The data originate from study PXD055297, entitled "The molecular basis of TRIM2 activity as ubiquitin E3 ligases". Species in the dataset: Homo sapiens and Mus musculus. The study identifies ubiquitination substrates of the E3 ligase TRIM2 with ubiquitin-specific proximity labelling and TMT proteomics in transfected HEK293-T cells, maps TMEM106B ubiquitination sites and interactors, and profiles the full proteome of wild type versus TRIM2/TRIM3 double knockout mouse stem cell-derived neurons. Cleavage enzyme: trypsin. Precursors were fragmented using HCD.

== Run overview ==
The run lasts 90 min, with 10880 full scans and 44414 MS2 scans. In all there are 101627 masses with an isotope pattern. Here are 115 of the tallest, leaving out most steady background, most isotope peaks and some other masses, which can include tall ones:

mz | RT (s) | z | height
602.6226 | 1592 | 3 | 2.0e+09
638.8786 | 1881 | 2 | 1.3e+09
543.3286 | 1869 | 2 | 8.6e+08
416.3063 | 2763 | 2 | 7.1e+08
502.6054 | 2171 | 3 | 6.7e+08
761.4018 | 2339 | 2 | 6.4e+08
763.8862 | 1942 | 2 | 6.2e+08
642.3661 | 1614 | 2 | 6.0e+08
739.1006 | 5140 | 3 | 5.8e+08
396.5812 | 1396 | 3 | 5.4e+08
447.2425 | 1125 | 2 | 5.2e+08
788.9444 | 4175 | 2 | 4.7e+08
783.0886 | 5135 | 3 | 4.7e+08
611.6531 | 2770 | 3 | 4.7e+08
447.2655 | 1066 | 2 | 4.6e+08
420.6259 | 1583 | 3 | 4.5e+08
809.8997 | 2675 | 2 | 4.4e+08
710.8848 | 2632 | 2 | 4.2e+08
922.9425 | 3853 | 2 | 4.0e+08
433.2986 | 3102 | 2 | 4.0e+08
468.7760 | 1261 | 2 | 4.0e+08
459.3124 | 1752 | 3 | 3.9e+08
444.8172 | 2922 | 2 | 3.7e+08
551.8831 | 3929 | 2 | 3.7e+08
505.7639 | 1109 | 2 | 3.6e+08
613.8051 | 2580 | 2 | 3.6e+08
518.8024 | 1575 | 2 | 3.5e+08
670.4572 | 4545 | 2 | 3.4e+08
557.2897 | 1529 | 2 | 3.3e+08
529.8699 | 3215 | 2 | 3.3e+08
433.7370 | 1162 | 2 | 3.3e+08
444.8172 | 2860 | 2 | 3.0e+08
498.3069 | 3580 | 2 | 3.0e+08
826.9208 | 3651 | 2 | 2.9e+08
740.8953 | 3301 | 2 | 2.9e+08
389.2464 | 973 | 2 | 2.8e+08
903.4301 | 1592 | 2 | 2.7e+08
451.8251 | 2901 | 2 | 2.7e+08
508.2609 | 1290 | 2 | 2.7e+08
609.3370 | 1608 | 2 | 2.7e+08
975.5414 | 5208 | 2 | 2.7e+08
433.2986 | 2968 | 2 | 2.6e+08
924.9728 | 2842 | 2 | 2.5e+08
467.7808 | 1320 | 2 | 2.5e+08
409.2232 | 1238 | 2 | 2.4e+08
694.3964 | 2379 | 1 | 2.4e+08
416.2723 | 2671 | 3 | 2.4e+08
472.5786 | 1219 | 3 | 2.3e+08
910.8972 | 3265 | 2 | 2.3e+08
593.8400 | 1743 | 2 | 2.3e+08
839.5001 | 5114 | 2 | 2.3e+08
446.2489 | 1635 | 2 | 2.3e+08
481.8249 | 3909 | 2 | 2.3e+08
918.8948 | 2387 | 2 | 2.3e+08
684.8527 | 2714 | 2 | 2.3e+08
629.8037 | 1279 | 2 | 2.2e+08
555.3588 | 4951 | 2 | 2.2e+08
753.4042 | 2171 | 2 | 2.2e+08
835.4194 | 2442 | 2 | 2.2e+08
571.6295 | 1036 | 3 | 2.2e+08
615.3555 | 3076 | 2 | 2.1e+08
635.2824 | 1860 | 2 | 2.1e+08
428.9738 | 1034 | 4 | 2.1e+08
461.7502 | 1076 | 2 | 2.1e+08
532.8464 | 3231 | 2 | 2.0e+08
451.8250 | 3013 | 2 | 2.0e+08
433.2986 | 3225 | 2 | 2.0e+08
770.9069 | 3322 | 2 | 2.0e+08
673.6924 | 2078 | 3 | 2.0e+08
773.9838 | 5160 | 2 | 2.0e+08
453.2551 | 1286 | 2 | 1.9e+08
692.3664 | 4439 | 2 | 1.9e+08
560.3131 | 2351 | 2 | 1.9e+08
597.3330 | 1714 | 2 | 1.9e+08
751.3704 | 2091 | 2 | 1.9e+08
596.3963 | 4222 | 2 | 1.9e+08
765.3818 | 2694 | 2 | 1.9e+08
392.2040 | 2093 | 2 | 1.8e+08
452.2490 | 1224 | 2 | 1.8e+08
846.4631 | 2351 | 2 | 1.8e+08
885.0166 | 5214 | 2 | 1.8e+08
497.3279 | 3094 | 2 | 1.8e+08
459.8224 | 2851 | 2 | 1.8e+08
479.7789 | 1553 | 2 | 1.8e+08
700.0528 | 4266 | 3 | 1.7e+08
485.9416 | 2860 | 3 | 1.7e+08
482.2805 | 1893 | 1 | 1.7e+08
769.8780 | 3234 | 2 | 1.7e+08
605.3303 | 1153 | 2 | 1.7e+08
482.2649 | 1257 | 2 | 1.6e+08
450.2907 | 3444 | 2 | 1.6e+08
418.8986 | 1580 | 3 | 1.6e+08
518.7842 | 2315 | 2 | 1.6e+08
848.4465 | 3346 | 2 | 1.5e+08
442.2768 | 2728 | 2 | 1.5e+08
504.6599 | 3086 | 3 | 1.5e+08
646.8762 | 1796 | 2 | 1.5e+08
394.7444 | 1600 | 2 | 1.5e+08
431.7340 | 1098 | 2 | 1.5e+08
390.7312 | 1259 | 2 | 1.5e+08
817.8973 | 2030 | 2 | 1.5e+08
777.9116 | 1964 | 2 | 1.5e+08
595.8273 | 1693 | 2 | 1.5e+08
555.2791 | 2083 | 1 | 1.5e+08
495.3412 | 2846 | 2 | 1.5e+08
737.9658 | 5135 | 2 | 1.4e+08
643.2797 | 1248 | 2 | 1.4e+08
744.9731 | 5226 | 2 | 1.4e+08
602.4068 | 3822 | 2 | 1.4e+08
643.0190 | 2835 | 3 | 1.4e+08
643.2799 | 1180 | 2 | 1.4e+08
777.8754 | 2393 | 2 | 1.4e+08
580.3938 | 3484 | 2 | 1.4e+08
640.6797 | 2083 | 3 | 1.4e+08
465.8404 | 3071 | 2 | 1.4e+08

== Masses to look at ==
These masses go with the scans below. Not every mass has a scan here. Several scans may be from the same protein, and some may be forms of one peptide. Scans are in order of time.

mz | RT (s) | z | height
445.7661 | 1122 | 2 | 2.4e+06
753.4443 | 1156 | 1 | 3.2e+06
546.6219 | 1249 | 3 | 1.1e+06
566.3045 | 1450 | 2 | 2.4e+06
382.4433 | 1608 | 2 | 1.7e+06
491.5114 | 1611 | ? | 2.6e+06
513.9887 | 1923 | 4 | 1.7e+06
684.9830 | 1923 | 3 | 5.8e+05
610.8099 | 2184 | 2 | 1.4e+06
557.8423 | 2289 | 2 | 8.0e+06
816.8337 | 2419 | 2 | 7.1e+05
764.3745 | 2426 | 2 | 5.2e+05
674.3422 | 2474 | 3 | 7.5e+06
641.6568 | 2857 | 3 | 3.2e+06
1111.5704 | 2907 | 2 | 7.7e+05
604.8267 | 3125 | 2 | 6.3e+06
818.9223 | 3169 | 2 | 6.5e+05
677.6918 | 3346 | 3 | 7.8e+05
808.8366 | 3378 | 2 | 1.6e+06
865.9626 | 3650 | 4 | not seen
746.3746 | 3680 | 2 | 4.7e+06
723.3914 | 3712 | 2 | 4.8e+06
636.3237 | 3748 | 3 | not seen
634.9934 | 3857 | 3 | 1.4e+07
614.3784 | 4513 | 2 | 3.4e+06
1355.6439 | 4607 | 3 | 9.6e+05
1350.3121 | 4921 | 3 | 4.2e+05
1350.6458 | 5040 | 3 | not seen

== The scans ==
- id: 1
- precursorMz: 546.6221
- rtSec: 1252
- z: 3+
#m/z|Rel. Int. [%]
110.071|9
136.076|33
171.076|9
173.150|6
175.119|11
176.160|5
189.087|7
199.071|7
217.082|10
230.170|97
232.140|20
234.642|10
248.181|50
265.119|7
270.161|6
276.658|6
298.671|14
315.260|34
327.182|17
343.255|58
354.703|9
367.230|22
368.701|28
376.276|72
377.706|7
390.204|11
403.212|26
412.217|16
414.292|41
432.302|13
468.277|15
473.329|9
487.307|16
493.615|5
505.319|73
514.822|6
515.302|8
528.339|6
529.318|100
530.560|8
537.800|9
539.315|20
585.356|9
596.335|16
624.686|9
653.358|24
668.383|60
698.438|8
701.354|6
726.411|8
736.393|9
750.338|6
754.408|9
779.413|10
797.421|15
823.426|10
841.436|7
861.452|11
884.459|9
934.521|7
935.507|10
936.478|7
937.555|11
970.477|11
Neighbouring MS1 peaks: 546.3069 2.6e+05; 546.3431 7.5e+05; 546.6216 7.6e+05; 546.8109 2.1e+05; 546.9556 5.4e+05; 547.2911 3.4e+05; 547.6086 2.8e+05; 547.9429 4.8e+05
Sequence: [TMT6plex]-HTAGGTSEYEK[TMT6plex] [99%]
Protein: Rho guanine nucleotide exchange factor 11 (Arhgef11, Q68FM7)
Ion assignments: [(376.276, "y1"), (505.319, "y2"), (668.383, "y3"), (797.421, "y4"), (884.459, "y5"), (367.230, "b1"), (468.277, "b2"), (234.642, "b2²⁺"), (539.315, "b3"), (270.161, "b3²⁺"), (596.335, "b4"), (298.671, "b4²⁺"), (653.358, "b5"), (327.182, "b5²⁺"), (754.408, "b6"), (377.706, "b6²⁺"), (841.436, "b7"), (970.477, "b8"), (487.307, "y2-H2O"), (779.413, "y4-H2O"), (736.393, "b6-H2O"), (368.701, "b6-H2O²⁺"), (823.426, "b7-H2O"), (412.217, "b7-H2O²⁺"), (726.411, "a6"), (171.076, "internal-TS-H2O"), (189.087, "internal-TS"), (199.071, "internal-SE-H2O"), (217.082, "internal-SE"), (110.071, "Imm-H"), (136.076, "Imm-Y"), (230.170, "whole tag")]

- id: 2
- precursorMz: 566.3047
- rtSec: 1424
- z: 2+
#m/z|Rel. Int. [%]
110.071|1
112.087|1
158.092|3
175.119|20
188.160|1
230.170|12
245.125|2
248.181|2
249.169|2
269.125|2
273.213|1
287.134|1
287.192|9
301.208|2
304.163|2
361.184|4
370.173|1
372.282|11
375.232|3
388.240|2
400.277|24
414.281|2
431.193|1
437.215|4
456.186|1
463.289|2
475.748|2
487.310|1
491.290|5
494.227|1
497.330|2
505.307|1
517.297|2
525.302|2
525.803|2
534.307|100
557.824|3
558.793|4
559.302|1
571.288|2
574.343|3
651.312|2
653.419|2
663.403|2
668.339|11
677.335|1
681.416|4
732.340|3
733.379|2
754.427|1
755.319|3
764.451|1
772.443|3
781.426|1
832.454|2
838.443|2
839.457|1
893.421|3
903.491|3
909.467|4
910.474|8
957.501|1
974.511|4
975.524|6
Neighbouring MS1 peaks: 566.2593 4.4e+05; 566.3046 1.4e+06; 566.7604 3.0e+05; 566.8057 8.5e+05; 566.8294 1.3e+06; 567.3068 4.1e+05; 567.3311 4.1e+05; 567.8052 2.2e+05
Sequence: [TMT6plex]-GLPPSM[Oxidation]ER [99%]
Protein: RNA-binding motif protein, X chromosome (Rbmx, Q9WV02) (or a close relative)
Ion assignments: [(175.119, "y1"), (304.163, "y2"), (732.340, "y6"), (287.192, "b1"), (400.277, "b2"), (497.330, "b3"), (681.416, "b5"), (957.501, "b7"), (158.092, "y1-NH3"), (287.134, "y2-NH3"), (571.288, "y5-CH4SO"), (668.339, "y6-CH4SO"), (781.426, "y7-CH4SO"), (663.403, "b5-H2O"), (764.451, "b6-CH4SO"), (372.282, "a2"), (653.419, "a5"), (534.307, "parent-CH4SO²⁺"), (112.087, "Imm-R-NH3"), (230.170, "whole tag")]
Likely also present: [TMT6plex]-AVSSPTVSR (2+, m/z 566.83): b3 487.310, b4 574.343, b6 772.443, y8 832.454

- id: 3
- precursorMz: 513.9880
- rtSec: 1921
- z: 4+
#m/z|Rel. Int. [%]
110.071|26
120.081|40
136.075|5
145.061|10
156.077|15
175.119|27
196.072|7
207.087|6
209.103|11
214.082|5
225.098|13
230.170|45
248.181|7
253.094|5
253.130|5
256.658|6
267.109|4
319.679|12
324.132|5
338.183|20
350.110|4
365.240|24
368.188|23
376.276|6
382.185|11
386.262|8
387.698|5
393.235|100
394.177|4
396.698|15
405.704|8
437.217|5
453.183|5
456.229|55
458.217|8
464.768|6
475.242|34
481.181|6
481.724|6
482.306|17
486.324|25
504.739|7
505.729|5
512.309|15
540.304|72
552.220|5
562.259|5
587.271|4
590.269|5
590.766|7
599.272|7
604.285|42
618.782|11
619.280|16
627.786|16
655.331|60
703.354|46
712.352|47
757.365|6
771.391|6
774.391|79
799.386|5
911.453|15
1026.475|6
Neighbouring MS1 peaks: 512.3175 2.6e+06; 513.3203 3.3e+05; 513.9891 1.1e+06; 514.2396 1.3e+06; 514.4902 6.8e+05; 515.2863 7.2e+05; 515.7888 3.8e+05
Sequence: [TMT6plex]-YFDGSGGNN[Deamidated]HAVEHYR [85%] / [TMT6plex]-YFDGSGGN[Deamidated]NHAVEHYR [10%]
The site of the modification is ambiguous.
Protein: Ubiquitin carboxyl-terminal hydrolase 5 (Usp5, P56399)
Ion assignments (top candidate): [(175.119, "y1"), (338.183, "y2"), (475.242, "y3"), (604.285, "y4"), (703.354, "y5"), (774.391, "y6"), (387.698, "y6²⁺"), (911.453, "y7"), (456.229, "y7²⁺"), (1026.475, "y8"), (599.272, "y10²⁺"), (627.786, "y11²⁺"), (393.235, "b1"), (540.304, "b2"), (655.331, "b3"), (712.352, "b4"), (799.386, "b5"), (458.217, "y3-NH3"), (757.365, "y6-NH3"), (504.739, "y8-H2O²⁺"), (590.269, "y10-H2O²⁺"), (590.766, "y10-NH3²⁺"), (618.782, "y11-H2O²⁺"), (365.240, "a1"), (512.309, "a2"), (771.391, "a5"), (145.061, "internal-GS"), (209.103, "internal-HA"), (225.098, "internal-N[Deamidated]H-CO"), (253.094, "internal-N[Deamidated]H"), (267.109, "internal-EH"), (324.132, "internal-N[Deamidated]HA"), (437.217, "internal-HAVE"), (110.071, "Imm-H"), (120.081, "Imm-F"), (136.075, "Imm-Y"), (230.170, "whole tag"), (619.280, "y11-H2O²⁺ M+1")]

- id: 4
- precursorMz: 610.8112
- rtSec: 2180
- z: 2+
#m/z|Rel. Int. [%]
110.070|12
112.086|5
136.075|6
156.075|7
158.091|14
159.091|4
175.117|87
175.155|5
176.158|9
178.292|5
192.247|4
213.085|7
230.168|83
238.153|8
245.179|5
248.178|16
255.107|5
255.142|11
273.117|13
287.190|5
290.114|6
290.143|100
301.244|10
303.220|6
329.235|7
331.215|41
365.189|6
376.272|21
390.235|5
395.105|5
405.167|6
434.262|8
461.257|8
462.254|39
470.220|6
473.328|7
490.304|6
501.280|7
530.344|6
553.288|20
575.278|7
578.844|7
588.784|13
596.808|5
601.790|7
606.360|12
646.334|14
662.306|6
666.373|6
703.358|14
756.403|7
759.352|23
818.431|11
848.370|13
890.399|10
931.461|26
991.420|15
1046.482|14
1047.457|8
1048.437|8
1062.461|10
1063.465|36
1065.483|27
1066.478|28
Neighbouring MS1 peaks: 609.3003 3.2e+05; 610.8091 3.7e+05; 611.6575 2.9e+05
Sequence: [TMT6plex]-TMPSGLDDR [99%]
Protein: Dedicator of cytokinesis protein 1 (Dock1, Q8BUR4)
Ion assignments: [(175.117, "y1"), (290.143, "y2"), (405.167, "y3"), (575.278, "y5"), (662.306, "y6"), (759.352, "y7"), (890.399, "y8"), (331.215, "b1"), (462.254, "b2"), (646.334, "b4"), (703.358, "b5"), (931.461, "b7"), (1046.482, "b8"), (158.091, "y1-NH3"), (273.117, "y2-NH3"), (303.220, "a1"), (434.262, "a2"), (601.790, "parent-H2O²⁺"), (470.220, "internal-PSGLD"), (112.086, "Imm-R-NH3"), (230.168, "whole tag")]

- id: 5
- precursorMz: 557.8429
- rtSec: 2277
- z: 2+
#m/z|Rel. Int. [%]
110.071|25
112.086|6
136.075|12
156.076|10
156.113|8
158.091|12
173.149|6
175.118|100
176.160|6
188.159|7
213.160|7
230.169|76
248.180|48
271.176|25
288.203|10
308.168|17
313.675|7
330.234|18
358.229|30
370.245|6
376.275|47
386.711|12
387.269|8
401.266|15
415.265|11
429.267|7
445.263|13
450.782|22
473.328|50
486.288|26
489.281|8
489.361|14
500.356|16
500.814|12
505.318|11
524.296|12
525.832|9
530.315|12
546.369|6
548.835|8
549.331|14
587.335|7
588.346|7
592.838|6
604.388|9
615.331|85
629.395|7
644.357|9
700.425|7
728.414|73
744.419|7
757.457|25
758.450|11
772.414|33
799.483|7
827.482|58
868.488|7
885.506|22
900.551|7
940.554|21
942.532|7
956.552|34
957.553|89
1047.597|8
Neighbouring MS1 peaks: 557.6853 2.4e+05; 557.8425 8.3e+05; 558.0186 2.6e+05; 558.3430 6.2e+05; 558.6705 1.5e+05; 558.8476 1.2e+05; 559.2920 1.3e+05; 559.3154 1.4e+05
Sequence: [TMT6plex]-QQEIVLR [99%]
Protein: Kinesin-like protein KIF21B (Kif21b, Q9QXL1)
Ion assignments: [(175.118, "y1"), (288.203, "y2"), (387.269, "y3"), (500.356, "y4"), (629.395, "y5"), (757.457, "y6"), (358.229, "b1"), (486.288, "b2"), (615.331, "b3"), (728.414, "b4"), (827.482, "b5"), (158.091, "y1-NH3"), (271.176, "y2-NH3"), (370.245, "y3-NH3"), (330.234, "a1"), (587.335, "a3"), (799.483, "a5"), (548.835, "parent-H2O²⁺"), (549.331, "parent-NH3²⁺"), (213.160, "internal-IV"), (112.086, "Imm-R-NH3"), (230.169, "whole tag")]

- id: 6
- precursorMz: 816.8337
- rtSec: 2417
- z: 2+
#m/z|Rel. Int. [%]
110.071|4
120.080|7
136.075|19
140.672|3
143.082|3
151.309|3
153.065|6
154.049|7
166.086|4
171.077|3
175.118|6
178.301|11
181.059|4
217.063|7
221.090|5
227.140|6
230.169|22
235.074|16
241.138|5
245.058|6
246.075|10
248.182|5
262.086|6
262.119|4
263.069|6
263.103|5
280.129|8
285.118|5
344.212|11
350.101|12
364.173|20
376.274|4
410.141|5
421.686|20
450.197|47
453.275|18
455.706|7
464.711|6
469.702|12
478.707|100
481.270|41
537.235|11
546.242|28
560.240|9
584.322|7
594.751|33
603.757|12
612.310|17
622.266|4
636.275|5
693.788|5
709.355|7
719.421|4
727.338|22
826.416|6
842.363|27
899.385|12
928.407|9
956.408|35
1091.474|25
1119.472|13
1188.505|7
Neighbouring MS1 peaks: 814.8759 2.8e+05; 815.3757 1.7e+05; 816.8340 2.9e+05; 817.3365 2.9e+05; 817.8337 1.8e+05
Sequence: [TMT6plex]-GGHMDDGGYSM[Oxidation]NF [99%]
Protein: RNA-binding motif protein, X chromosome (Rbmx, Q9WV02) (or a close relative)
Ion assignments: [(166.086, "y1"), (280.129, "y2"), (344.212, "b2"), (481.270, "b3"), (612.310, "b4"), (727.338, "b5"), (842.363, "b6"), (421.686, "b6²⁺"), (899.385, "b7"), (450.197, "b7²⁺"), (956.408, "b8"), (478.707, "b8²⁺"), (1119.472, "b9"), (560.240, "b9²⁺"), (603.757, "b10²⁺"), (262.119, "y2-H2O"), (263.103, "y2-NH3"), (410.141, "y3-NH3"), (469.702, "b8-H2O²⁺"), (594.751, "b10-H2O²⁺"), (453.275, "a3"), (928.407, "a8"), (1091.474, "a9"), (217.063, "internal-SM[Oxidation]-H2O"), (221.090, "internal-GY"), (235.074, "internal-SM[Oxidation]"), (262.086, "internal-M[Oxidation]N"), (110.071, "Imm-H"), (120.080, "Imm-F"), (136.075, "Imm-Y"), (230.169, "whole tag")]

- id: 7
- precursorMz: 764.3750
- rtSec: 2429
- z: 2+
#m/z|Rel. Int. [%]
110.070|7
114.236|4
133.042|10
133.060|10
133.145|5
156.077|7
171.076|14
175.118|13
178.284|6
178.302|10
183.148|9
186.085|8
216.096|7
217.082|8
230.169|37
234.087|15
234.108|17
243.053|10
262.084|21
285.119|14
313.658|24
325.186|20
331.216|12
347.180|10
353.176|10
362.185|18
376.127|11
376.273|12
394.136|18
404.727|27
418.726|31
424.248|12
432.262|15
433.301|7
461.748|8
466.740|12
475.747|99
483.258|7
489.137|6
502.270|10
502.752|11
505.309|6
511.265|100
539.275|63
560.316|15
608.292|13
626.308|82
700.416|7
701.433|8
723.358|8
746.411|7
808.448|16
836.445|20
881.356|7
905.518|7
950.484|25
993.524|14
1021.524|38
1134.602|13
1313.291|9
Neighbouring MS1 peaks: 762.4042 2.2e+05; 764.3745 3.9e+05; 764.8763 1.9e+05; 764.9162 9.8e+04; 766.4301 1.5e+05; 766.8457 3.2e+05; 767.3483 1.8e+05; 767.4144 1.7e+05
Sequence: [TMT6plex]-GHDSPINAIC[Carbamidomethyl]TN [99%]
Protein: Kinesin-like protein KIF21B (Kif21b, Q9QXL1)
Ion assignments: [(133.060, "y1"), (234.108, "y2"), (394.136, "y3"), (424.248, "b2"), (539.275, "b3"), (626.308, "b4"), (723.358, "b5"), (836.445, "b6"), (418.726, "b6²⁺"), (950.484, "b7"), (475.747, "b7²⁺"), (1021.524, "b8"), (511.265, "b8²⁺"), (1134.602, "b9"), (216.096, "y2-H2O"), (217.082, "y2-NH3"), (376.127, "y3-H2O"), (608.292, "b4-H2O"), (466.740, "b7-H2O²⁺"), (502.752, "b8-NH3²⁺"), (808.448, "a6"), (993.524, "a8"), (186.085, "internal-NA"), (262.084, "internal-C[Carbamidomethyl]T"), (325.186, "internal-PIN"), (110.070, "Imm-H"), (133.042, "Imm-C(cam)"), (230.169, "whole tag")]

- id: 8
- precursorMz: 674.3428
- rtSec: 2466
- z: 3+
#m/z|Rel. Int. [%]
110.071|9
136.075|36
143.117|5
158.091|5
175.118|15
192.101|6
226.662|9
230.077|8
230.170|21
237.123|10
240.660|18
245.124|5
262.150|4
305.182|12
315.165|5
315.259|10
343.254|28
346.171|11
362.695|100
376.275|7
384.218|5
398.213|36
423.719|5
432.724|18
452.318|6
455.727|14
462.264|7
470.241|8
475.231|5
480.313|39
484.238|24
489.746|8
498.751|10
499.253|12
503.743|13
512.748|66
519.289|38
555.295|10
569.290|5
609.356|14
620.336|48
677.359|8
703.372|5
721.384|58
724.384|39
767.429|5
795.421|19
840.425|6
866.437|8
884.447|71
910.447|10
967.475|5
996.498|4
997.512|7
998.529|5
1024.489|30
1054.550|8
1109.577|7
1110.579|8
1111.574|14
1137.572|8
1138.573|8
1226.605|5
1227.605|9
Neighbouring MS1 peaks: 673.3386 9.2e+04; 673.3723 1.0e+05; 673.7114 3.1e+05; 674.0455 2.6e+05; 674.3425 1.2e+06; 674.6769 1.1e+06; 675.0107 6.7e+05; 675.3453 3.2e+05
Sequence: [TMT6plex]-IHEDAN[Deamidated]GGIYTTGVTSR [99%]
Protein: Kinesin-like protein KIF21B (Kif21b, Q9QXL1)
Ion assignments: [(175.118, "y1"), (262.150, "y2"), (462.264, "y4"), (519.289, "y5"), (620.336, "y6"), (721.384, "y7"), (884.447, "y8"), (1054.550, "y10"), (1111.574, "y11"), (1226.605, "y12"), (343.254, "b1"), (480.313, "b2"), (240.660, "b2²⁺"), (609.356, "b3"), (305.182, "b3²⁺"), (724.384, "b4"), (362.695, "b4²⁺"), (795.421, "b5"), (398.213, "b5²⁺"), (910.447, "b6"), (455.727, "b6²⁺"), (967.475, "b7"), (484.238, "b7²⁺"), (1024.489, "b8"), (512.748, "b8²⁺"), (1137.572, "b9"), (569.290, "b9²⁺"), (158.091, "y1-NH3"), (245.124, "y2-NH3"), (346.171, "y3-NH3"), (703.372, "y7-H2O"), (866.437, "y8-H2O"), (475.231, "b7-H2O²⁺"), (503.743, "b8-H2O²⁺"), (315.259, "a1"), (452.318, "a2"), (767.429, "a5"), (996.498, "a8"), (1109.577, "a9"), (230.077, "internal-N[Deamidated]GG"), (110.071, "Imm-H"), (136.075, "Imm-Y"), (230.170, "whole tag"), (1110.579, "a9 M+1"), (1138.573, "b9 M+1")]

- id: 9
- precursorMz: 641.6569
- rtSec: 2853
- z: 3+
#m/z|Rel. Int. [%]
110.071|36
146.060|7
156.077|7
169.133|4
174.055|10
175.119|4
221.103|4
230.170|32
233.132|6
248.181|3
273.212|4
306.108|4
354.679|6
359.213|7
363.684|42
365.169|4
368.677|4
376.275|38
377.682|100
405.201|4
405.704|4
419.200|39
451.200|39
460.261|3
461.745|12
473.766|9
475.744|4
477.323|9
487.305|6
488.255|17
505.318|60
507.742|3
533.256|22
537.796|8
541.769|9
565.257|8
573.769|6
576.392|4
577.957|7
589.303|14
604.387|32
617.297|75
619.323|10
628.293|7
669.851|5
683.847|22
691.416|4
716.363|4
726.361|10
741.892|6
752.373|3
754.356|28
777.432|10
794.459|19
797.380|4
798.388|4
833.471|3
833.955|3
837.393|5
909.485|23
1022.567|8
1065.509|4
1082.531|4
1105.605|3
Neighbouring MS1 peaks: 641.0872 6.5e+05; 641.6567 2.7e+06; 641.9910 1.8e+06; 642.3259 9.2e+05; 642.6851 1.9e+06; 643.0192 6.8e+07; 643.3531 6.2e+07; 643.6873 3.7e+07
Sequence: [TMT6plex]-EEEHM[Oxidation]IDW[Trp->Kynurenin]VEK[TMT6plex] [90%]
Protein: ATP synthase peripheral stalk subunit b, mitochondrial (Atp5pb, Q9CQQ7)
Ion assignments: [(376.275, "y1"), (505.318, "y2"), (604.387, "y3"), (794.459, "y4"), (909.485, "y5"), (1022.567, "y6"), (359.213, "b1"), (488.255, "b2"), (617.297, "b3"), (754.356, "b4"), (377.682, "b4²⁺"), (451.200, "b5²⁺"), (507.742, "b6²⁺"), (565.257, "b7²⁺"), (487.305, "y2-H2O"), (777.432, "y4-NH3"), (1105.605, "y7-CH4SO"), (368.677, "b4-H2O²⁺"), (837.393, "b5-CH4SO"), (1065.509, "b7-CH4SO"), (460.261, "a2"), (589.303, "a3"), (726.361, "a4"), (306.108, "internal-DW[Trp->Kynurenin]"), (110.071, "Imm-H"), (230.170, "whole tag")]

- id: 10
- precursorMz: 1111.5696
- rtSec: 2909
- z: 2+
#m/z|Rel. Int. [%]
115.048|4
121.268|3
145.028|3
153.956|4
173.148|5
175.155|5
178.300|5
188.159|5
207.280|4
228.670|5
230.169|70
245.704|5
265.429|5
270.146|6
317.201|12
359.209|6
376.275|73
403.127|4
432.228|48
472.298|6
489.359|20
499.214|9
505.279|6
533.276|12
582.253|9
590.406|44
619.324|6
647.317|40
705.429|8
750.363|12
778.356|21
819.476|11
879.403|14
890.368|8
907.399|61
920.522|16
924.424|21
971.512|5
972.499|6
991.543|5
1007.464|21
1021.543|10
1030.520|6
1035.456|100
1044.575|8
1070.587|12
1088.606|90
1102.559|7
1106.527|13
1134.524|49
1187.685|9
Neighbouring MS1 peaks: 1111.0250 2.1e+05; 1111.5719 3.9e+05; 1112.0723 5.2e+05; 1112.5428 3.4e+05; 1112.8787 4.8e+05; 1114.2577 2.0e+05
Sequence: [TMT6plex]-SDTNMEQVPATNDTIK[TMT6plex] [99%]
Protein: Mitogen-activated protein kinase kinase kinase 7 (Map3k7, Q62073)
Ion assignments: [(376.275, "y1"), (489.359, "y2"), (590.406, "y3"), (705.429, "y4"), (819.476, "y5"), (920.522, "y6"), (1088.606, "y8"), (1187.685, "y9"), (317.201, "b1"), (432.228, "b2"), (533.276, "b3"), (647.317, "b4"), (778.356, "b5"), (907.399, "b6"), (1035.456, "b7"), (1134.524, "b8"), (890.368, "b6-NH3"), (505.279, "a3"), (619.324, "a4"), (750.363, "a5"), (879.403, "a6"), (1007.464, "a7"), (1106.527, "a8"), (1102.559, "parent-H2O²⁺"), (270.146, "internal-PAT"), (499.214, "internal-PATND"), (230.169, "whole tag")]

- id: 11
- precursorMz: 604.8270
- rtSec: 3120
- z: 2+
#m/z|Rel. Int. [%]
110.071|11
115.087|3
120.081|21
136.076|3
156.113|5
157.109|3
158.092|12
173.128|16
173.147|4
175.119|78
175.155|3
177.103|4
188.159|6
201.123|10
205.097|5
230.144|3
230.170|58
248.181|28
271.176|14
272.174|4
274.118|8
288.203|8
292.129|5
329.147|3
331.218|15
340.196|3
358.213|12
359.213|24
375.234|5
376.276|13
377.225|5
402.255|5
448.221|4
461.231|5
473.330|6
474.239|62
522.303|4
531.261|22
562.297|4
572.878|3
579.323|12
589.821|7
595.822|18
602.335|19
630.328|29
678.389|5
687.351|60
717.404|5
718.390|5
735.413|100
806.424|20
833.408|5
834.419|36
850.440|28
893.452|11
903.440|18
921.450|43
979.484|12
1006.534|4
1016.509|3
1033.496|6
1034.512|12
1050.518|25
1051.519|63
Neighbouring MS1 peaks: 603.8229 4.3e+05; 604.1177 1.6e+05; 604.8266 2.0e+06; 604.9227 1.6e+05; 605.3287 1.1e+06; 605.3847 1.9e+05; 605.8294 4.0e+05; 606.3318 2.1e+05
Sequence: [TMT6plex]-EDGVGFSIR [99%]
Protein: Kinesin-like protein KIF21B (Kif21b, Q9QXL1)
Ion assignments: [(175.119, "y1"), (288.203, "y2"), (375.234, "y3"), (522.303, "y4"), (579.323, "y5"), (678.389, "y6"), (735.413, "y7"), (850.440, "y8"), (359.213, "b1"), (474.239, "b2"), (531.261, "b3"), (630.328, "b4"), (687.351, "b5"), (834.419, "b6"), (921.450, "b7"), (157.109, "y1-H2O"), (158.092, "y1-NH3"), (271.176, "y2-NH3"), (562.297, "y5-NH3"), (717.404, "y7-H2O"), (718.390, "y7-NH3"), (833.408, "y8-NH3"), (903.440, "b7-H2O"), (331.218, "a1"), (602.335, "a4"), (806.424, "a6"), (893.452, "a7"), (595.822, "parent-H2O²⁺"), (173.128, "internal-SI-CO"), (177.103, "internal-GF-CO"), (201.123, "internal-SI"), (205.097, "internal-GF"), (274.118, "internal-GFS-H2O"), (292.129, "internal-GFS"), (329.147, "internal-DGVG"), (120.081, "Imm-F"), (230.170, "whole tag")]

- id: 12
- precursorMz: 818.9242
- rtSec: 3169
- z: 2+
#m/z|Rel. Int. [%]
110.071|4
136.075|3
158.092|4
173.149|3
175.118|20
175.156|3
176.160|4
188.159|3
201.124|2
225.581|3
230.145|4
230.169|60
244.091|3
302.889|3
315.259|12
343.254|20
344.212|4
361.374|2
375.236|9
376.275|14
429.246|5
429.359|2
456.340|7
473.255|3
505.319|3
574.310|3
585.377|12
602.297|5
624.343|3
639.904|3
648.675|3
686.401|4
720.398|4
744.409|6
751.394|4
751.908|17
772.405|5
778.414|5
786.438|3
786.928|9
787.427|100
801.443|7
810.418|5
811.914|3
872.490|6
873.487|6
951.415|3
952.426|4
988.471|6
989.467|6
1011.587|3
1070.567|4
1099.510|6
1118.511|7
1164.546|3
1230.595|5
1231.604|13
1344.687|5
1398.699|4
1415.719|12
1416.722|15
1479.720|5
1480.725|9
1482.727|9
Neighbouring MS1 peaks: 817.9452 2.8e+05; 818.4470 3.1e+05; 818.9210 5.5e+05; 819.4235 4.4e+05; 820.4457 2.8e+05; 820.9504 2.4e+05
Sequence: [TMT6plex]-LLESEAM[Oxidation]NESLR [99%]
Protein: Kinesin-like protein KIF21B (Kif21b, Q9QXL1)
Ion assignments: [(175.118, "y1"), (375.236, "y3"), (343.254, "b1"), (456.340, "b2"), (585.377, "b3"), (801.443, "b5"), (872.490, "b6"), (158.092, "y1-NH3"), (988.471, "y9-CH4SO"), (1230.595, "y11-CH4SO"), (315.259, "a1"), (786.928, "parent-CH4SO²⁺"), (810.418, "parent-NH3²⁺"), (230.169, "whole tag"), (873.487, "b6 M+1"), (989.467, "y9-CH4SO M+1")]

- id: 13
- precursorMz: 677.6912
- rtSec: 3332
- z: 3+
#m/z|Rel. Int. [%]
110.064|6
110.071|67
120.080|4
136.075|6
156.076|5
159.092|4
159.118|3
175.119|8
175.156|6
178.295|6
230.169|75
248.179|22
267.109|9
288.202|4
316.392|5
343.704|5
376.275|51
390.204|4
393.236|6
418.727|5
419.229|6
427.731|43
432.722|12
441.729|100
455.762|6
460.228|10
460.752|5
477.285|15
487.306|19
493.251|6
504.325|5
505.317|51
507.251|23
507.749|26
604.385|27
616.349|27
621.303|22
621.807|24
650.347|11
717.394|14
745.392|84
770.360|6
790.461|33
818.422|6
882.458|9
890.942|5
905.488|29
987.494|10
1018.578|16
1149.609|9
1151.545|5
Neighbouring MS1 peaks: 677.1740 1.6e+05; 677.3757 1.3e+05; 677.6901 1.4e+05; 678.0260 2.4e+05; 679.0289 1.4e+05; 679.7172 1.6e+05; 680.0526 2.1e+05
Relative to scan 9, this peptide measures about 108.10 Da heavier. The peaks in common include scan 9's y1, y2 and y3.
Sequence: K[TMT6plex]EEEHMIDWVEK[TMT6plex] [60%] / [TMT6plex]-KEEEHMIDWVEK[TMT6plex] [40%]
The site of the modification is ambiguous.
Protein: ATP synthase peripheral stalk subunit b, mitochondrial (Atp5pb, Q9CQQ7)
Ion assignments (top candidate): [(376.275, "y1"), (505.317, "y2"), (604.385, "y3"), (790.461, "y4"), (905.488, "y5"), (1018.578, "y6"), (1149.609, "y7"), (487.306, "b2"), (616.349, "b3"), (745.392, "b4"), (882.458, "b5"), (441.729, "b5²⁺"), (507.251, "b6²⁺"), (621.303, "b8²⁺"), (432.722, "b5-H2O²⁺"), (717.394, "a4"), (267.109, "internal-EH"), (110.071, "Imm-H"), (159.092, "Imm-W"), (230.169, "whole tag"), (507.749, "b6²⁺ M+1"), (621.807, "b8²⁺ M+1")]

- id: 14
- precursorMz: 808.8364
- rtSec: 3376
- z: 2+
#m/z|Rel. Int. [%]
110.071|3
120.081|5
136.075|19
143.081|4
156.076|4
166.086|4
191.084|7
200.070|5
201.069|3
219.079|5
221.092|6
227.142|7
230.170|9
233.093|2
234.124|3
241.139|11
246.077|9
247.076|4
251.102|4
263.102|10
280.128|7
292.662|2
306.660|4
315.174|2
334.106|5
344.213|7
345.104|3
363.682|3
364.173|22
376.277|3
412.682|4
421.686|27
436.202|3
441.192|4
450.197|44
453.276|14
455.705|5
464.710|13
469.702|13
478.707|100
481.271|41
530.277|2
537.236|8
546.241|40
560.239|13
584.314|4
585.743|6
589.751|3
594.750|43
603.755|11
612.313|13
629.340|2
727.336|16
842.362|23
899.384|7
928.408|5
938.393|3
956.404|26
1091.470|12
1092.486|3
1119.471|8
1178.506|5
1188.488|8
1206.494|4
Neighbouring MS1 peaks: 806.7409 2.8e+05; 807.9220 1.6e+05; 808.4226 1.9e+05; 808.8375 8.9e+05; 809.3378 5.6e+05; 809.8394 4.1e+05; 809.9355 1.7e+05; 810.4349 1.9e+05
Against scan 6, the neutral mass is about 15.99 Da lighter. The peaks in common include that scan's b7²⁺, b8, b8²⁺, b9, b9²⁺, b10²⁺, y1 and y2.
Sequence: [TMT6plex]-GGHMDDGGYSMNF [99%]
Protein: RNA-binding motif protein, X chromosome (Rbmx, Q9WV02) (or a close relative)
Ion assignments: [(166.086, "y1"), (280.128, "y2"), (344.213, "b2"), (481.271, "b3"), (612.313, "b4"), (727.336, "b5"), (842.362, "b6"), (421.686, "b6²⁺"), (899.384, "b7"), (450.197, "b7²⁺"), (956.404, "b8"), (478.707, "b8²⁺"), (1119.471, "b9"), (560.239, "b9²⁺"), (1206.494, "b10"), (603.755, "b10²⁺"), (263.102, "y2-NH3"), (412.682, "b6-H2O²⁺"), (441.192, "b7-H2O²⁺"), (938.393, "b8-H2O"), (469.702, "b8-H2O²⁺"), (1188.488, "b10-H2O"), (594.750, "b10-H2O²⁺"), (453.276, "a3"), (584.314, "a4"), (928.408, "a8"), (1091.470, "a9"), (1178.506, "a10"), (191.084, "internal-SM-CO"), (201.069, "internal-SM-H2O"), (219.079, "internal-SM"), (221.092, "internal-GY"), (233.093, "internal-YS-H2O"), (247.076, "internal-MD"), (251.102, "internal-YS"), (345.104, "internal-DDGG"), (110.071, "Imm-H"), (120.081, "Imm-F"), (136.075, "Imm-Y"), (230.170, "whole tag")]

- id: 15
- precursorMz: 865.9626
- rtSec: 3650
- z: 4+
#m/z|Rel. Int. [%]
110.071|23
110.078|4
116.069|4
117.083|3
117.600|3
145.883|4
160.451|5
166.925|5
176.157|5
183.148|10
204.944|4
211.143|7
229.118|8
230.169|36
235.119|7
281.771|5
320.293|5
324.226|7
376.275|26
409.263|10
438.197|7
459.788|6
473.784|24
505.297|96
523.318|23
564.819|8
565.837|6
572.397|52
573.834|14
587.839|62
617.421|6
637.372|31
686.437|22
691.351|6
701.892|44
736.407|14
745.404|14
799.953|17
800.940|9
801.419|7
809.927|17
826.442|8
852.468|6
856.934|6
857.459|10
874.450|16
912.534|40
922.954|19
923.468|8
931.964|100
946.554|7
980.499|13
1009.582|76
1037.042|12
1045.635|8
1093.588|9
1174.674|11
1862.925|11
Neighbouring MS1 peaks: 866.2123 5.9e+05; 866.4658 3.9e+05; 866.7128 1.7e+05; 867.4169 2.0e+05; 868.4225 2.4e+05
Sequence: [TMT6plex]-K[TMT6plex]TEEVEVESEEDPILEHPPENPVK[TMT6plex] [99%]
Protein: Protein IMPACT (Impact, O55091)
Ion assignments: [(376.275, "y1"), (572.397, "y3"), (686.437, "y4"), (912.534, "y6"), (1009.582, "y7"), (505.297, "y7²⁺"), (573.834, "y8²⁺"), (799.953, "y12²⁺"), (857.459, "y13²⁺"), (409.263, "b3²⁺"), (946.554, "b4"), (473.784, "b4²⁺"), (1045.635, "b5"), (523.318, "b5²⁺"), (1174.674, "b6"), (587.839, "b6²⁺"), (637.372, "b7²⁺"), (701.892, "b8²⁺"), (745.404, "b9²⁺"), (809.927, "b10²⁺"), (874.450, "b11²⁺"), (1862.925, "b12"), (931.964, "b12²⁺"), (980.499, "b13²⁺"), (1037.042, "b14²⁺"), (1093.588, "b15²⁺"), (564.819, "y8-H2O²⁺"), (736.407, "b9-H2O²⁺"), (800.940, "b10-H2O²⁺"), (801.419, "b10-NH3²⁺"), (922.954, "b12-H2O²⁺"), (923.468, "b12-NH3²⁺"), (183.148, "internal-PI-CO"), (211.143, "internal-PI"), (229.118, "internal-EV"), (235.119, "internal-HP"), (324.226, "internal-PIL"), (438.197, "internal-PPEN"), (110.071, "Imm-H"), (230.169, "whole tag")]

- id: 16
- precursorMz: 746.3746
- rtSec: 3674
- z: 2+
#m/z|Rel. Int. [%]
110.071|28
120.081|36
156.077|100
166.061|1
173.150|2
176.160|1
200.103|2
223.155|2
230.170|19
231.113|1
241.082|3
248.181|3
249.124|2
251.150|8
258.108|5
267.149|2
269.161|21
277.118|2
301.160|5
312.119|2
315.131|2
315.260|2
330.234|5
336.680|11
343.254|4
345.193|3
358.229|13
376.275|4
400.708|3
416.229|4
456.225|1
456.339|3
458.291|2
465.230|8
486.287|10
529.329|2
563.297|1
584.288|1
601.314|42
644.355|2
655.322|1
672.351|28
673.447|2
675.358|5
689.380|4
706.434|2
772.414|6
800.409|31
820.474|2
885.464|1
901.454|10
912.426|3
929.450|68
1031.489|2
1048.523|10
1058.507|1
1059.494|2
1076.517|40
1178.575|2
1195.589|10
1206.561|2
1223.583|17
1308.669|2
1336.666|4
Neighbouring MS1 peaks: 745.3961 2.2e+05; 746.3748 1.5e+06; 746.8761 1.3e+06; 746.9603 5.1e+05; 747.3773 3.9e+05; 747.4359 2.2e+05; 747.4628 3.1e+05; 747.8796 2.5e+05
Sequence: [TMT6plex]-QQDAQEFFLH [99%]
Protein: Ubiquitin carboxyl-terminal hydrolase 5 (Usp5, P56399) (or a close relative)
Ion assignments: [(156.077, "y1"), (269.161, "y2"), (416.229, "y3"), (563.297, "y4"), (358.229, "b1"), (486.287, "b2"), (601.314, "b3"), (672.351, "b4"), (800.409, "b5"), (929.450, "b6"), (1076.517, "b7"), (1223.583, "b8"), (1336.666, "b9"), (251.150, "y2-H2O"), (584.288, "b3-NH3"), (655.322, "b4-NH3"), (912.426, "b6-NH3"), (1058.507, "b7-H2O"), (1059.494, "b7-NH3"), (1206.561, "b8-NH3"), (330.234, "a1"), (458.291, "a2"), (644.355, "a4"), (772.414, "a5"), (901.454, "a6"), (1048.523, "a7"), (1195.589, "a8"), (1308.669, "a9"), (200.103, "internal-AQ"), (249.124, "internal-EF-CO"), (258.108, "internal-QE"), (277.118, "internal-EF"), (315.131, "internal-QDA"), (110.071, "Imm-H"), (120.081, "Imm-F"), (230.170, "whole tag")]

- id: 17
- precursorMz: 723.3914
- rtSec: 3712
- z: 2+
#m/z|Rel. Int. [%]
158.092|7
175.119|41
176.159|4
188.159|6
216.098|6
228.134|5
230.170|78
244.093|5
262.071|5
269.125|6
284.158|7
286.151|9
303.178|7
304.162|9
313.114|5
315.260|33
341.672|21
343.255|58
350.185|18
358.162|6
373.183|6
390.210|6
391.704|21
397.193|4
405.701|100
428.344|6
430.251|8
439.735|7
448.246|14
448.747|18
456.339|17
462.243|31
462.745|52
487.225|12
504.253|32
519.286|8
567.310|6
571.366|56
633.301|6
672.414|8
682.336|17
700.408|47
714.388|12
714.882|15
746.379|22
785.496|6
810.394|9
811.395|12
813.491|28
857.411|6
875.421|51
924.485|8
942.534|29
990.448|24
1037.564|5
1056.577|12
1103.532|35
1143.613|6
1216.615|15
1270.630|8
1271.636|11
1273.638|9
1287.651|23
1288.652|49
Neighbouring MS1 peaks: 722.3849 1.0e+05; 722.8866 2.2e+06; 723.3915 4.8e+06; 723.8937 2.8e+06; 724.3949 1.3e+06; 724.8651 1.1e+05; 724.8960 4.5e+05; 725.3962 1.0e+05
Sequence: [TMT6plex]-LIDELENSQR [99%]
Protein: Kinesin-like protein KIF21B (Kif21b, Q9QXL1)
Ion assignments: [(175.119, "y1"), (303.178, "y2"), (390.210, "y3"), (504.253, "y4"), (633.301, "y5"), (746.379, "y6"), (875.421, "y7"), (990.448, "y8"), (1103.532, "y9"), (343.255, "b1"), (456.339, "b2"), (571.366, "b3"), (700.408, "b4"), (813.491, "b5"), (942.534, "b6"), (1056.577, "b7"), (1143.613, "b8"), (158.092, "y1-NH3"), (286.151, "y2-NH3"), (373.183, "y3-NH3"), (487.225, "y4-NH3"), (857.411, "y7-H2O"), (315.260, "a1"), (428.344, "a2"), (672.414, "a4"), (785.496, "a5"), (714.388, "parent-H2O²⁺"), (714.882, "parent-NH3²⁺"), (216.098, "internal-SQ"), (244.093, "internal-EN"), (358.162, "internal-IDE"), (230.170, "whole tag")]

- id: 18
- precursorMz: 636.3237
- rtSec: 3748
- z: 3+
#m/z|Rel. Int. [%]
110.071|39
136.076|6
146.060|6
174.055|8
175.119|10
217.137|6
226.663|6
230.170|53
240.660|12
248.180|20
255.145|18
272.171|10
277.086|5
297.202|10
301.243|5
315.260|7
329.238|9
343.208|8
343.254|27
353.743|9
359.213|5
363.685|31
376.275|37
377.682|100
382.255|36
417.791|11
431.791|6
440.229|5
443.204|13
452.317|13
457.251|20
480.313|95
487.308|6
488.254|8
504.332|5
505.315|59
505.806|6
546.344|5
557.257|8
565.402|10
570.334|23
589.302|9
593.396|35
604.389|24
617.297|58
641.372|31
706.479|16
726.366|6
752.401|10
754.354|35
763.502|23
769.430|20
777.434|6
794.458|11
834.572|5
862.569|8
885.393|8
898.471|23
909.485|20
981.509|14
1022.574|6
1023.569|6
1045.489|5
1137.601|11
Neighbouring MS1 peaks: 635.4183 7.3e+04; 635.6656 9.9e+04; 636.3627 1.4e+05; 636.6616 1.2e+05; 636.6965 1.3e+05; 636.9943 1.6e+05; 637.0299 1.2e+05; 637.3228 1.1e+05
Against scan 9, this peptide measures about 16.00 Da lighter. Shared peaks include that scan's b4, b4²⁺, y1, y2, y3, y4, y5 and y6. Moved by the same mass, divided by the ion's charge: scan 9's b5²⁺ to 443.204, b7²⁺ to 557.257.
Sequence: [TMT6plex]-EEEHMIDW[Trp->Kynurenin]VEK[TMT6plex] [90%]
Protein: ATP synthase peripheral stalk subunit b, mitochondrial (Atp5pb, Q9CQQ7)
Ion assignments: [(376.275, "y1"), (505.315, "y2"), (604.389, "y3"), (794.458, "y4"), (909.485, "y5"), (1022.574, "y6"), (359.213, "b1"), (488.254, "b2"), (617.297, "b3"), (754.354, "b4"), (377.682, "b4²⁺"), (885.393, "b5"), (443.204, "b5²⁺"), (557.257, "b7²⁺"), (487.308, "y2-H2O"), (777.434, "y4-NH3"), (589.302, "a3"), (726.366, "a4"), (110.071, "Imm-H"), (230.170, "whole tag"), (1023.569, "y6 M+1")]

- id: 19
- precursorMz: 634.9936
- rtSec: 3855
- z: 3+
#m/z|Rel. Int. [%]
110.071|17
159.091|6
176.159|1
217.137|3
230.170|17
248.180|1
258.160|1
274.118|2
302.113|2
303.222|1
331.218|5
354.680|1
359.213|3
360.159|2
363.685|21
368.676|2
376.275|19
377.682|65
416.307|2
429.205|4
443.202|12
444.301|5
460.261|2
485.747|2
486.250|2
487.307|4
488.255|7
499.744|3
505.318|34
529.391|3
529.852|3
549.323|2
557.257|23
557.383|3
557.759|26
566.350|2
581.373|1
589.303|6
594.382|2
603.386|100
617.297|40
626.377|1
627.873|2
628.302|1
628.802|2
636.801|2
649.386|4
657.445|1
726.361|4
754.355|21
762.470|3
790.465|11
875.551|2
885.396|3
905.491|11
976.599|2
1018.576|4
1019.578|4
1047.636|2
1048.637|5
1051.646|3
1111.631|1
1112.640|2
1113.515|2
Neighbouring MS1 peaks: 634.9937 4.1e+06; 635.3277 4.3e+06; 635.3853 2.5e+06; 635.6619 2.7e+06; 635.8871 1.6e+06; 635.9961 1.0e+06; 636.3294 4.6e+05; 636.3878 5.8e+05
Relative to scan 18, the neutral mass is about 3.99 Da lighter. The peaks in common include that scan's b3, b4, b4²⁺, b5, b5²⁺, b7²⁺, y1 and y2. Moved by the same mass: scan 18's y4 to 790.465, y5 to 905.491, y6 to 1018.576.
Sequence: [TMT6plex]-EEEHMIDWVEK[TMT6plex] [99%]
Protein: ATP synthase peripheral stalk subunit b, mitochondrial (Atp5pb, Q9CQQ7)
Ion assignments: [(376.275, "y1"), (505.318, "y2"), (790.465, "y4"), (905.491, "y5"), (1018.576, "y6"), (359.213, "b1"), (488.255, "b2"), (617.297, "b3"), (754.355, "b4"), (377.682, "b4²⁺"), (885.396, "b5"), (443.202, "b5²⁺"), (499.744, "b6²⁺"), (1113.515, "b7"), (557.257, "b7²⁺"), (487.307, "y2-H2O"), (368.676, "b4-H2O²⁺"), (331.218, "a1"), (460.261, "a2"), (589.303, "a3"), (726.361, "a4"), (274.118, "internal-DW-CO"), (302.113, "internal-DW"), (360.159, "internal-MID"), (110.071, "Imm-H"), (159.091, "Imm-W"), (230.170, "whole tag"), (557.759, "b7²⁺ M+1"), (1019.578, "y6 M+1")]

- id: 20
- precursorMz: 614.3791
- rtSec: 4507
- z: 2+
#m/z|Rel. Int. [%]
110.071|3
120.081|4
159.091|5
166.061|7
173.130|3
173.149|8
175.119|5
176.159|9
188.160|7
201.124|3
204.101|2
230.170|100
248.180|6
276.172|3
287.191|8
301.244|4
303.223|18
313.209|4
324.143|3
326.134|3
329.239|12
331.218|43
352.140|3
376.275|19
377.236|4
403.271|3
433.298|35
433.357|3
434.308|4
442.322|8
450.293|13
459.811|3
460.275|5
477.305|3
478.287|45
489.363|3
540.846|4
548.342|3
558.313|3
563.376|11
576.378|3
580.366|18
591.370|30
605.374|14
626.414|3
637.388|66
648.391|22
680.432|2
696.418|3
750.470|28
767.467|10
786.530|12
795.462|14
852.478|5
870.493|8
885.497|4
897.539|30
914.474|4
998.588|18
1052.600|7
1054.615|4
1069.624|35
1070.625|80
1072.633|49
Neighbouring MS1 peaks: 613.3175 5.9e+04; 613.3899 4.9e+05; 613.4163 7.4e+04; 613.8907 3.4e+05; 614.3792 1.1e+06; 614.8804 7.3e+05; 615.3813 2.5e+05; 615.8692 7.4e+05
Sequence: [TMT6plex]-TFLGFGK[TMT6plex] [99%]
Protein: Ubiquitin carboxyl-terminal hydrolase 5 (Usp5, P56399)
Ion assignments: [(376.275, "y1"), (433.298, "y2"), (580.366, "y3"), (637.388, "y4"), (750.470, "y5"), (897.539, "y6"), (331.218, "b1"), (478.287, "b2"), (591.370, "b3"), (648.391, "b4"), (795.462, "b5"), (852.478, "b6"), (460.275, "b2-H2O"), (303.223, "a1"), (450.293, "a2"), (563.376, "a3"), (767.467, "a5"), (605.374, "parent-H2O²⁺"), (120.081, "Imm-F"), (230.170, "whole tag")]

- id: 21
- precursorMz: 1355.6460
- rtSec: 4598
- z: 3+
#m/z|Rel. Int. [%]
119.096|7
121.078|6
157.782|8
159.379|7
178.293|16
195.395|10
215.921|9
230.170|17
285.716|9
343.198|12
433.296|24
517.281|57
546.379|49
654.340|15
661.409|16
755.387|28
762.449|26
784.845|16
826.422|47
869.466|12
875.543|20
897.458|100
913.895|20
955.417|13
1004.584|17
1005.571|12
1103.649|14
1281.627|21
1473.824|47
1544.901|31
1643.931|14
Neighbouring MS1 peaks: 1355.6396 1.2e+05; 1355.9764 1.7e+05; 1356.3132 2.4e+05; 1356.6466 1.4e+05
Sequence: [TMT6plex]-TADHTAAPTADGDDEEM[Oxidation]M[Oxidation]ATEVAPSSVVELTDLGK[TMT6plex] [99%]
Protein: Exportin-5 (Xpo5, Q924C1)
Ion assignments: [(433.296, "y2"), (546.379, "y3"), (661.409, "y4"), (762.449, "y5"), (875.543, "y6"), (1004.584, "y7"), (1103.649, "y8"), (1473.824, "y12"), (1643.931, "y14"), (517.281, "b3"), (654.340, "b4"), (755.387, "b5"), (826.422, "b6"), (897.458, "b7"), (1281.627, "b11"), (784.845, "b14²⁺"), (913.895, "b16²⁺"), (869.466, "a7"), (230.170, "whole tag")]

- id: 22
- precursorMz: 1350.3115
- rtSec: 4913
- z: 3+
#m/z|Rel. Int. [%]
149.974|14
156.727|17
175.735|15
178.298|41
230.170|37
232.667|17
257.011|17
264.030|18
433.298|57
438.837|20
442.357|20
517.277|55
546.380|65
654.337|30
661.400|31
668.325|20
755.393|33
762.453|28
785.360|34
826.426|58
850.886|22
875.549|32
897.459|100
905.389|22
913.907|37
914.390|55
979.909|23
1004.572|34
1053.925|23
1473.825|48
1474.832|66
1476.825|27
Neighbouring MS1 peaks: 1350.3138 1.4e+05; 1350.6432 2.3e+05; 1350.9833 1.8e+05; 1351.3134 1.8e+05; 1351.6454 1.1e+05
Sequence: [TMT6plex]-TADHTAAPTADGDDEEMM[Oxidation]ATEVAPSSVVELTDLGK[TMT6plex] [45%] / [TMT6plex]-TADHTAAPTADGDDEEM[Oxidation]MATEVAPSSVVELTDLGK[TMT6plex] [40%]
The site of the modification is ambiguous.
Protein: Exportin-5 (Xpo5, Q924C1)
Ion assignments (top candidate): [(433.298, "y2"), (546.380, "y3"), (661.400, "y4"), (762.453, "y5"), (875.549, "y6"), (1004.572, "y7"), (1473.825, "y12"), (517.277, "b3"), (654.337, "b4"), (755.393, "b5"), (826.426, "b6"), (897.459, "b7"), (913.907, "b16²⁺"), (230.170, "whole tag"), (1474.832, "y12 M+1")]

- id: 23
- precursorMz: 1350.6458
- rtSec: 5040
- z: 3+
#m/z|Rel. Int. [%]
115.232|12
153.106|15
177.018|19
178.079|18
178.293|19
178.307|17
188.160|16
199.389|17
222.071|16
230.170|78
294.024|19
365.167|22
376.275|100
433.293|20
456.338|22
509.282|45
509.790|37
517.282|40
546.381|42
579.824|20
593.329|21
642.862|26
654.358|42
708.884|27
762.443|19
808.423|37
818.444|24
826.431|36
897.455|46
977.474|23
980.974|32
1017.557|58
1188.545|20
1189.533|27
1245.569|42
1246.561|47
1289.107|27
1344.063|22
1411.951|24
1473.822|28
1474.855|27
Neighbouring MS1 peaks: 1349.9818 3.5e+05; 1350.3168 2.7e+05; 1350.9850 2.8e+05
Sequence: [TMT6plex]-TADHTAAPTADGDDEEM[Oxidation]MATEVAPSSVVELTDLGK[TMT6plex] picked at isotope +1 [30%] / [TMT6plex]-TADHTAAPTADGDDEEMM[Oxidation]ATEVAPSSVVELTDLGK[TMT6plex] picked at isotope +1 [25%]
The site of the modification is ambiguous.
Protein: Exportin-5 (Xpo5, Q924C1), if the peptide is right
Ion assignments (top candidate): [(376.275, "y1"), (433.293, "y2"), (546.381, "y3"), (762.443, "y5"), (1473.822, "y12"), (517.282, "b3"), (826.431, "b6"), (897.455, "b7"), (808.423, "b6-H2O"), (230.170, "whole tag")]

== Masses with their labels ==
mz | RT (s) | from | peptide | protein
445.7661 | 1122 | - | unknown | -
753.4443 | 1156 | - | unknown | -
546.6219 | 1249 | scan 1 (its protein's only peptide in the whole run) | [TMT6plex]-HTAGGTSEYEK[TMT6plex] | Arhgef11 (rests on one peptide)
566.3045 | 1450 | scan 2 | [TMT6plex]-GLPPSM[Oxidation]ER | Rbmx (or a close relative)
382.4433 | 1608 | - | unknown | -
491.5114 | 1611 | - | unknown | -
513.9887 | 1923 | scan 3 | [TMT6plex]-YFDGSGGNN[Deamidated]HAVEHYR (site uncertain) | Usp5
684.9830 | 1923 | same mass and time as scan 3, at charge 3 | [TMT6plex]-YFDGSGGNN[Deamidated]HAVEHYR (site uncertain) | Usp5
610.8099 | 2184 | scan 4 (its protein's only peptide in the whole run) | [TMT6plex]-TMPSGLDDR | Dock1 (rests on one peptide)
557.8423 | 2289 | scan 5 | [TMT6plex]-QQEIVLR | Kif21b
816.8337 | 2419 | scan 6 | [TMT6plex]-GGHMDDGGYSM[Oxidation]NF | Rbmx (or a close relative)
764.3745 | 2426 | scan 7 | [TMT6plex]-GHDSPINAIC[Carbamidomethyl]TN | Kif21b
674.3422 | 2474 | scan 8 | [TMT6plex]-IHEDAN[Deamidated]GGIYTTGVTSR | Kif21b
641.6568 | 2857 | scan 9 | [TMT6plex]-EEEHM[Oxidation]IDW[Trp->Kynurenin]VEK[TMT6plex] | Atp5pb
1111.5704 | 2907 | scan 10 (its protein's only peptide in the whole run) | [TMT6plex]-SDTNMEQVPATNDTIK[TMT6plex] | Map3k7 (rests on one peptide)
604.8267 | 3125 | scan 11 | [TMT6plex]-EDGVGFSIR | Kif21b
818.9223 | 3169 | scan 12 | [TMT6plex]-LLESEAM[Oxidation]NESLR | Kif21b
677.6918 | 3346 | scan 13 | K[TMT6plex]EEEHMIDWVEK[TMT6plex] (site uncertain) | Atp5pb
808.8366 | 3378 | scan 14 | [TMT6plex]-GGHMDDGGYSMNF | Rbmx (or a close relative)
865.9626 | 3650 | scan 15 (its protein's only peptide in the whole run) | [TMT6plex]-K[TMT6plex]TEEVEVESEEDPILEHPPENPVK[TMT6plex] | Impact (rests on one peptide)
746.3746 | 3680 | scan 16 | [TMT6plex]-QQDAQEFFLH | Usp5 (or a close relative)
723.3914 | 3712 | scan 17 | [TMT6plex]-LIDELENSQR | Kif21b
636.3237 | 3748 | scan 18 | [TMT6plex]-EEEHMIDW[Trp->Kynurenin]VEK[TMT6plex] | Atp5pb
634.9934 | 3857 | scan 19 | [TMT6plex]-EEEHMIDWVEK[TMT6plex] | Atp5pb
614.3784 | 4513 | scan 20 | [TMT6plex]-TFLGFGK[TMT6plex] | Usp5
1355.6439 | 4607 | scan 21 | [TMT6plex]-TADHTAAPTADGDDEEM[Oxidation]M[Oxidation]ATEVAPSSVVELTDLGK[TMT6plex] | Xpo5
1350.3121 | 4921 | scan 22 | [TMT6plex]-TADHTAAPTADGDDEEMM[Oxidation]ATEVAPSSVVELTDLGK[TMT6plex] (site uncertain) | Xpo5
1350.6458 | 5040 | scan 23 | [TMT6plex]-TADHTAAPTADGDDEEM[Oxidation]MATEVAPSSVVELTDLGK[TMT6plex] picked at isotope +1 (only a guess) | Xpo5, if the peptide is right

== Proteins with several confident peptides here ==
- Scans 2, 6 and 14: 2 peptides of RNA-binding motif protein, X chromosome (Rbmx, Q9WV02). These scans cover residues 126-138 and 348-355 of its 391 residues. Each could also come from a close relative.
- Scans 3, 16 and 20: 3 peptides of Ubiquitin carboxyl-terminal hydrolase 5 (Usp5, P56399). These scans cover residues 49-55, 223-238 and 433-442 of its 858 residues. 1 of the peptides could also come from a close relative.
- Scans 5, 7, 8, 11, 12 and 17: 6 peptides of Kinesin-like protein KIF21B (Kif21b, Q9QXL1). These scans cover residues 176-192, 493-504, 650-659, 808-814, 1177-1185 and 1587-1598 of its 1668 residues.
- Scans 9, 13, 18 and 19: 2 peptides of ATP synthase peripheral stalk subunit b, mitochondrial (Atp5pb, Q9CQQ7). These scans cover residues 210-221 of its 256 residues.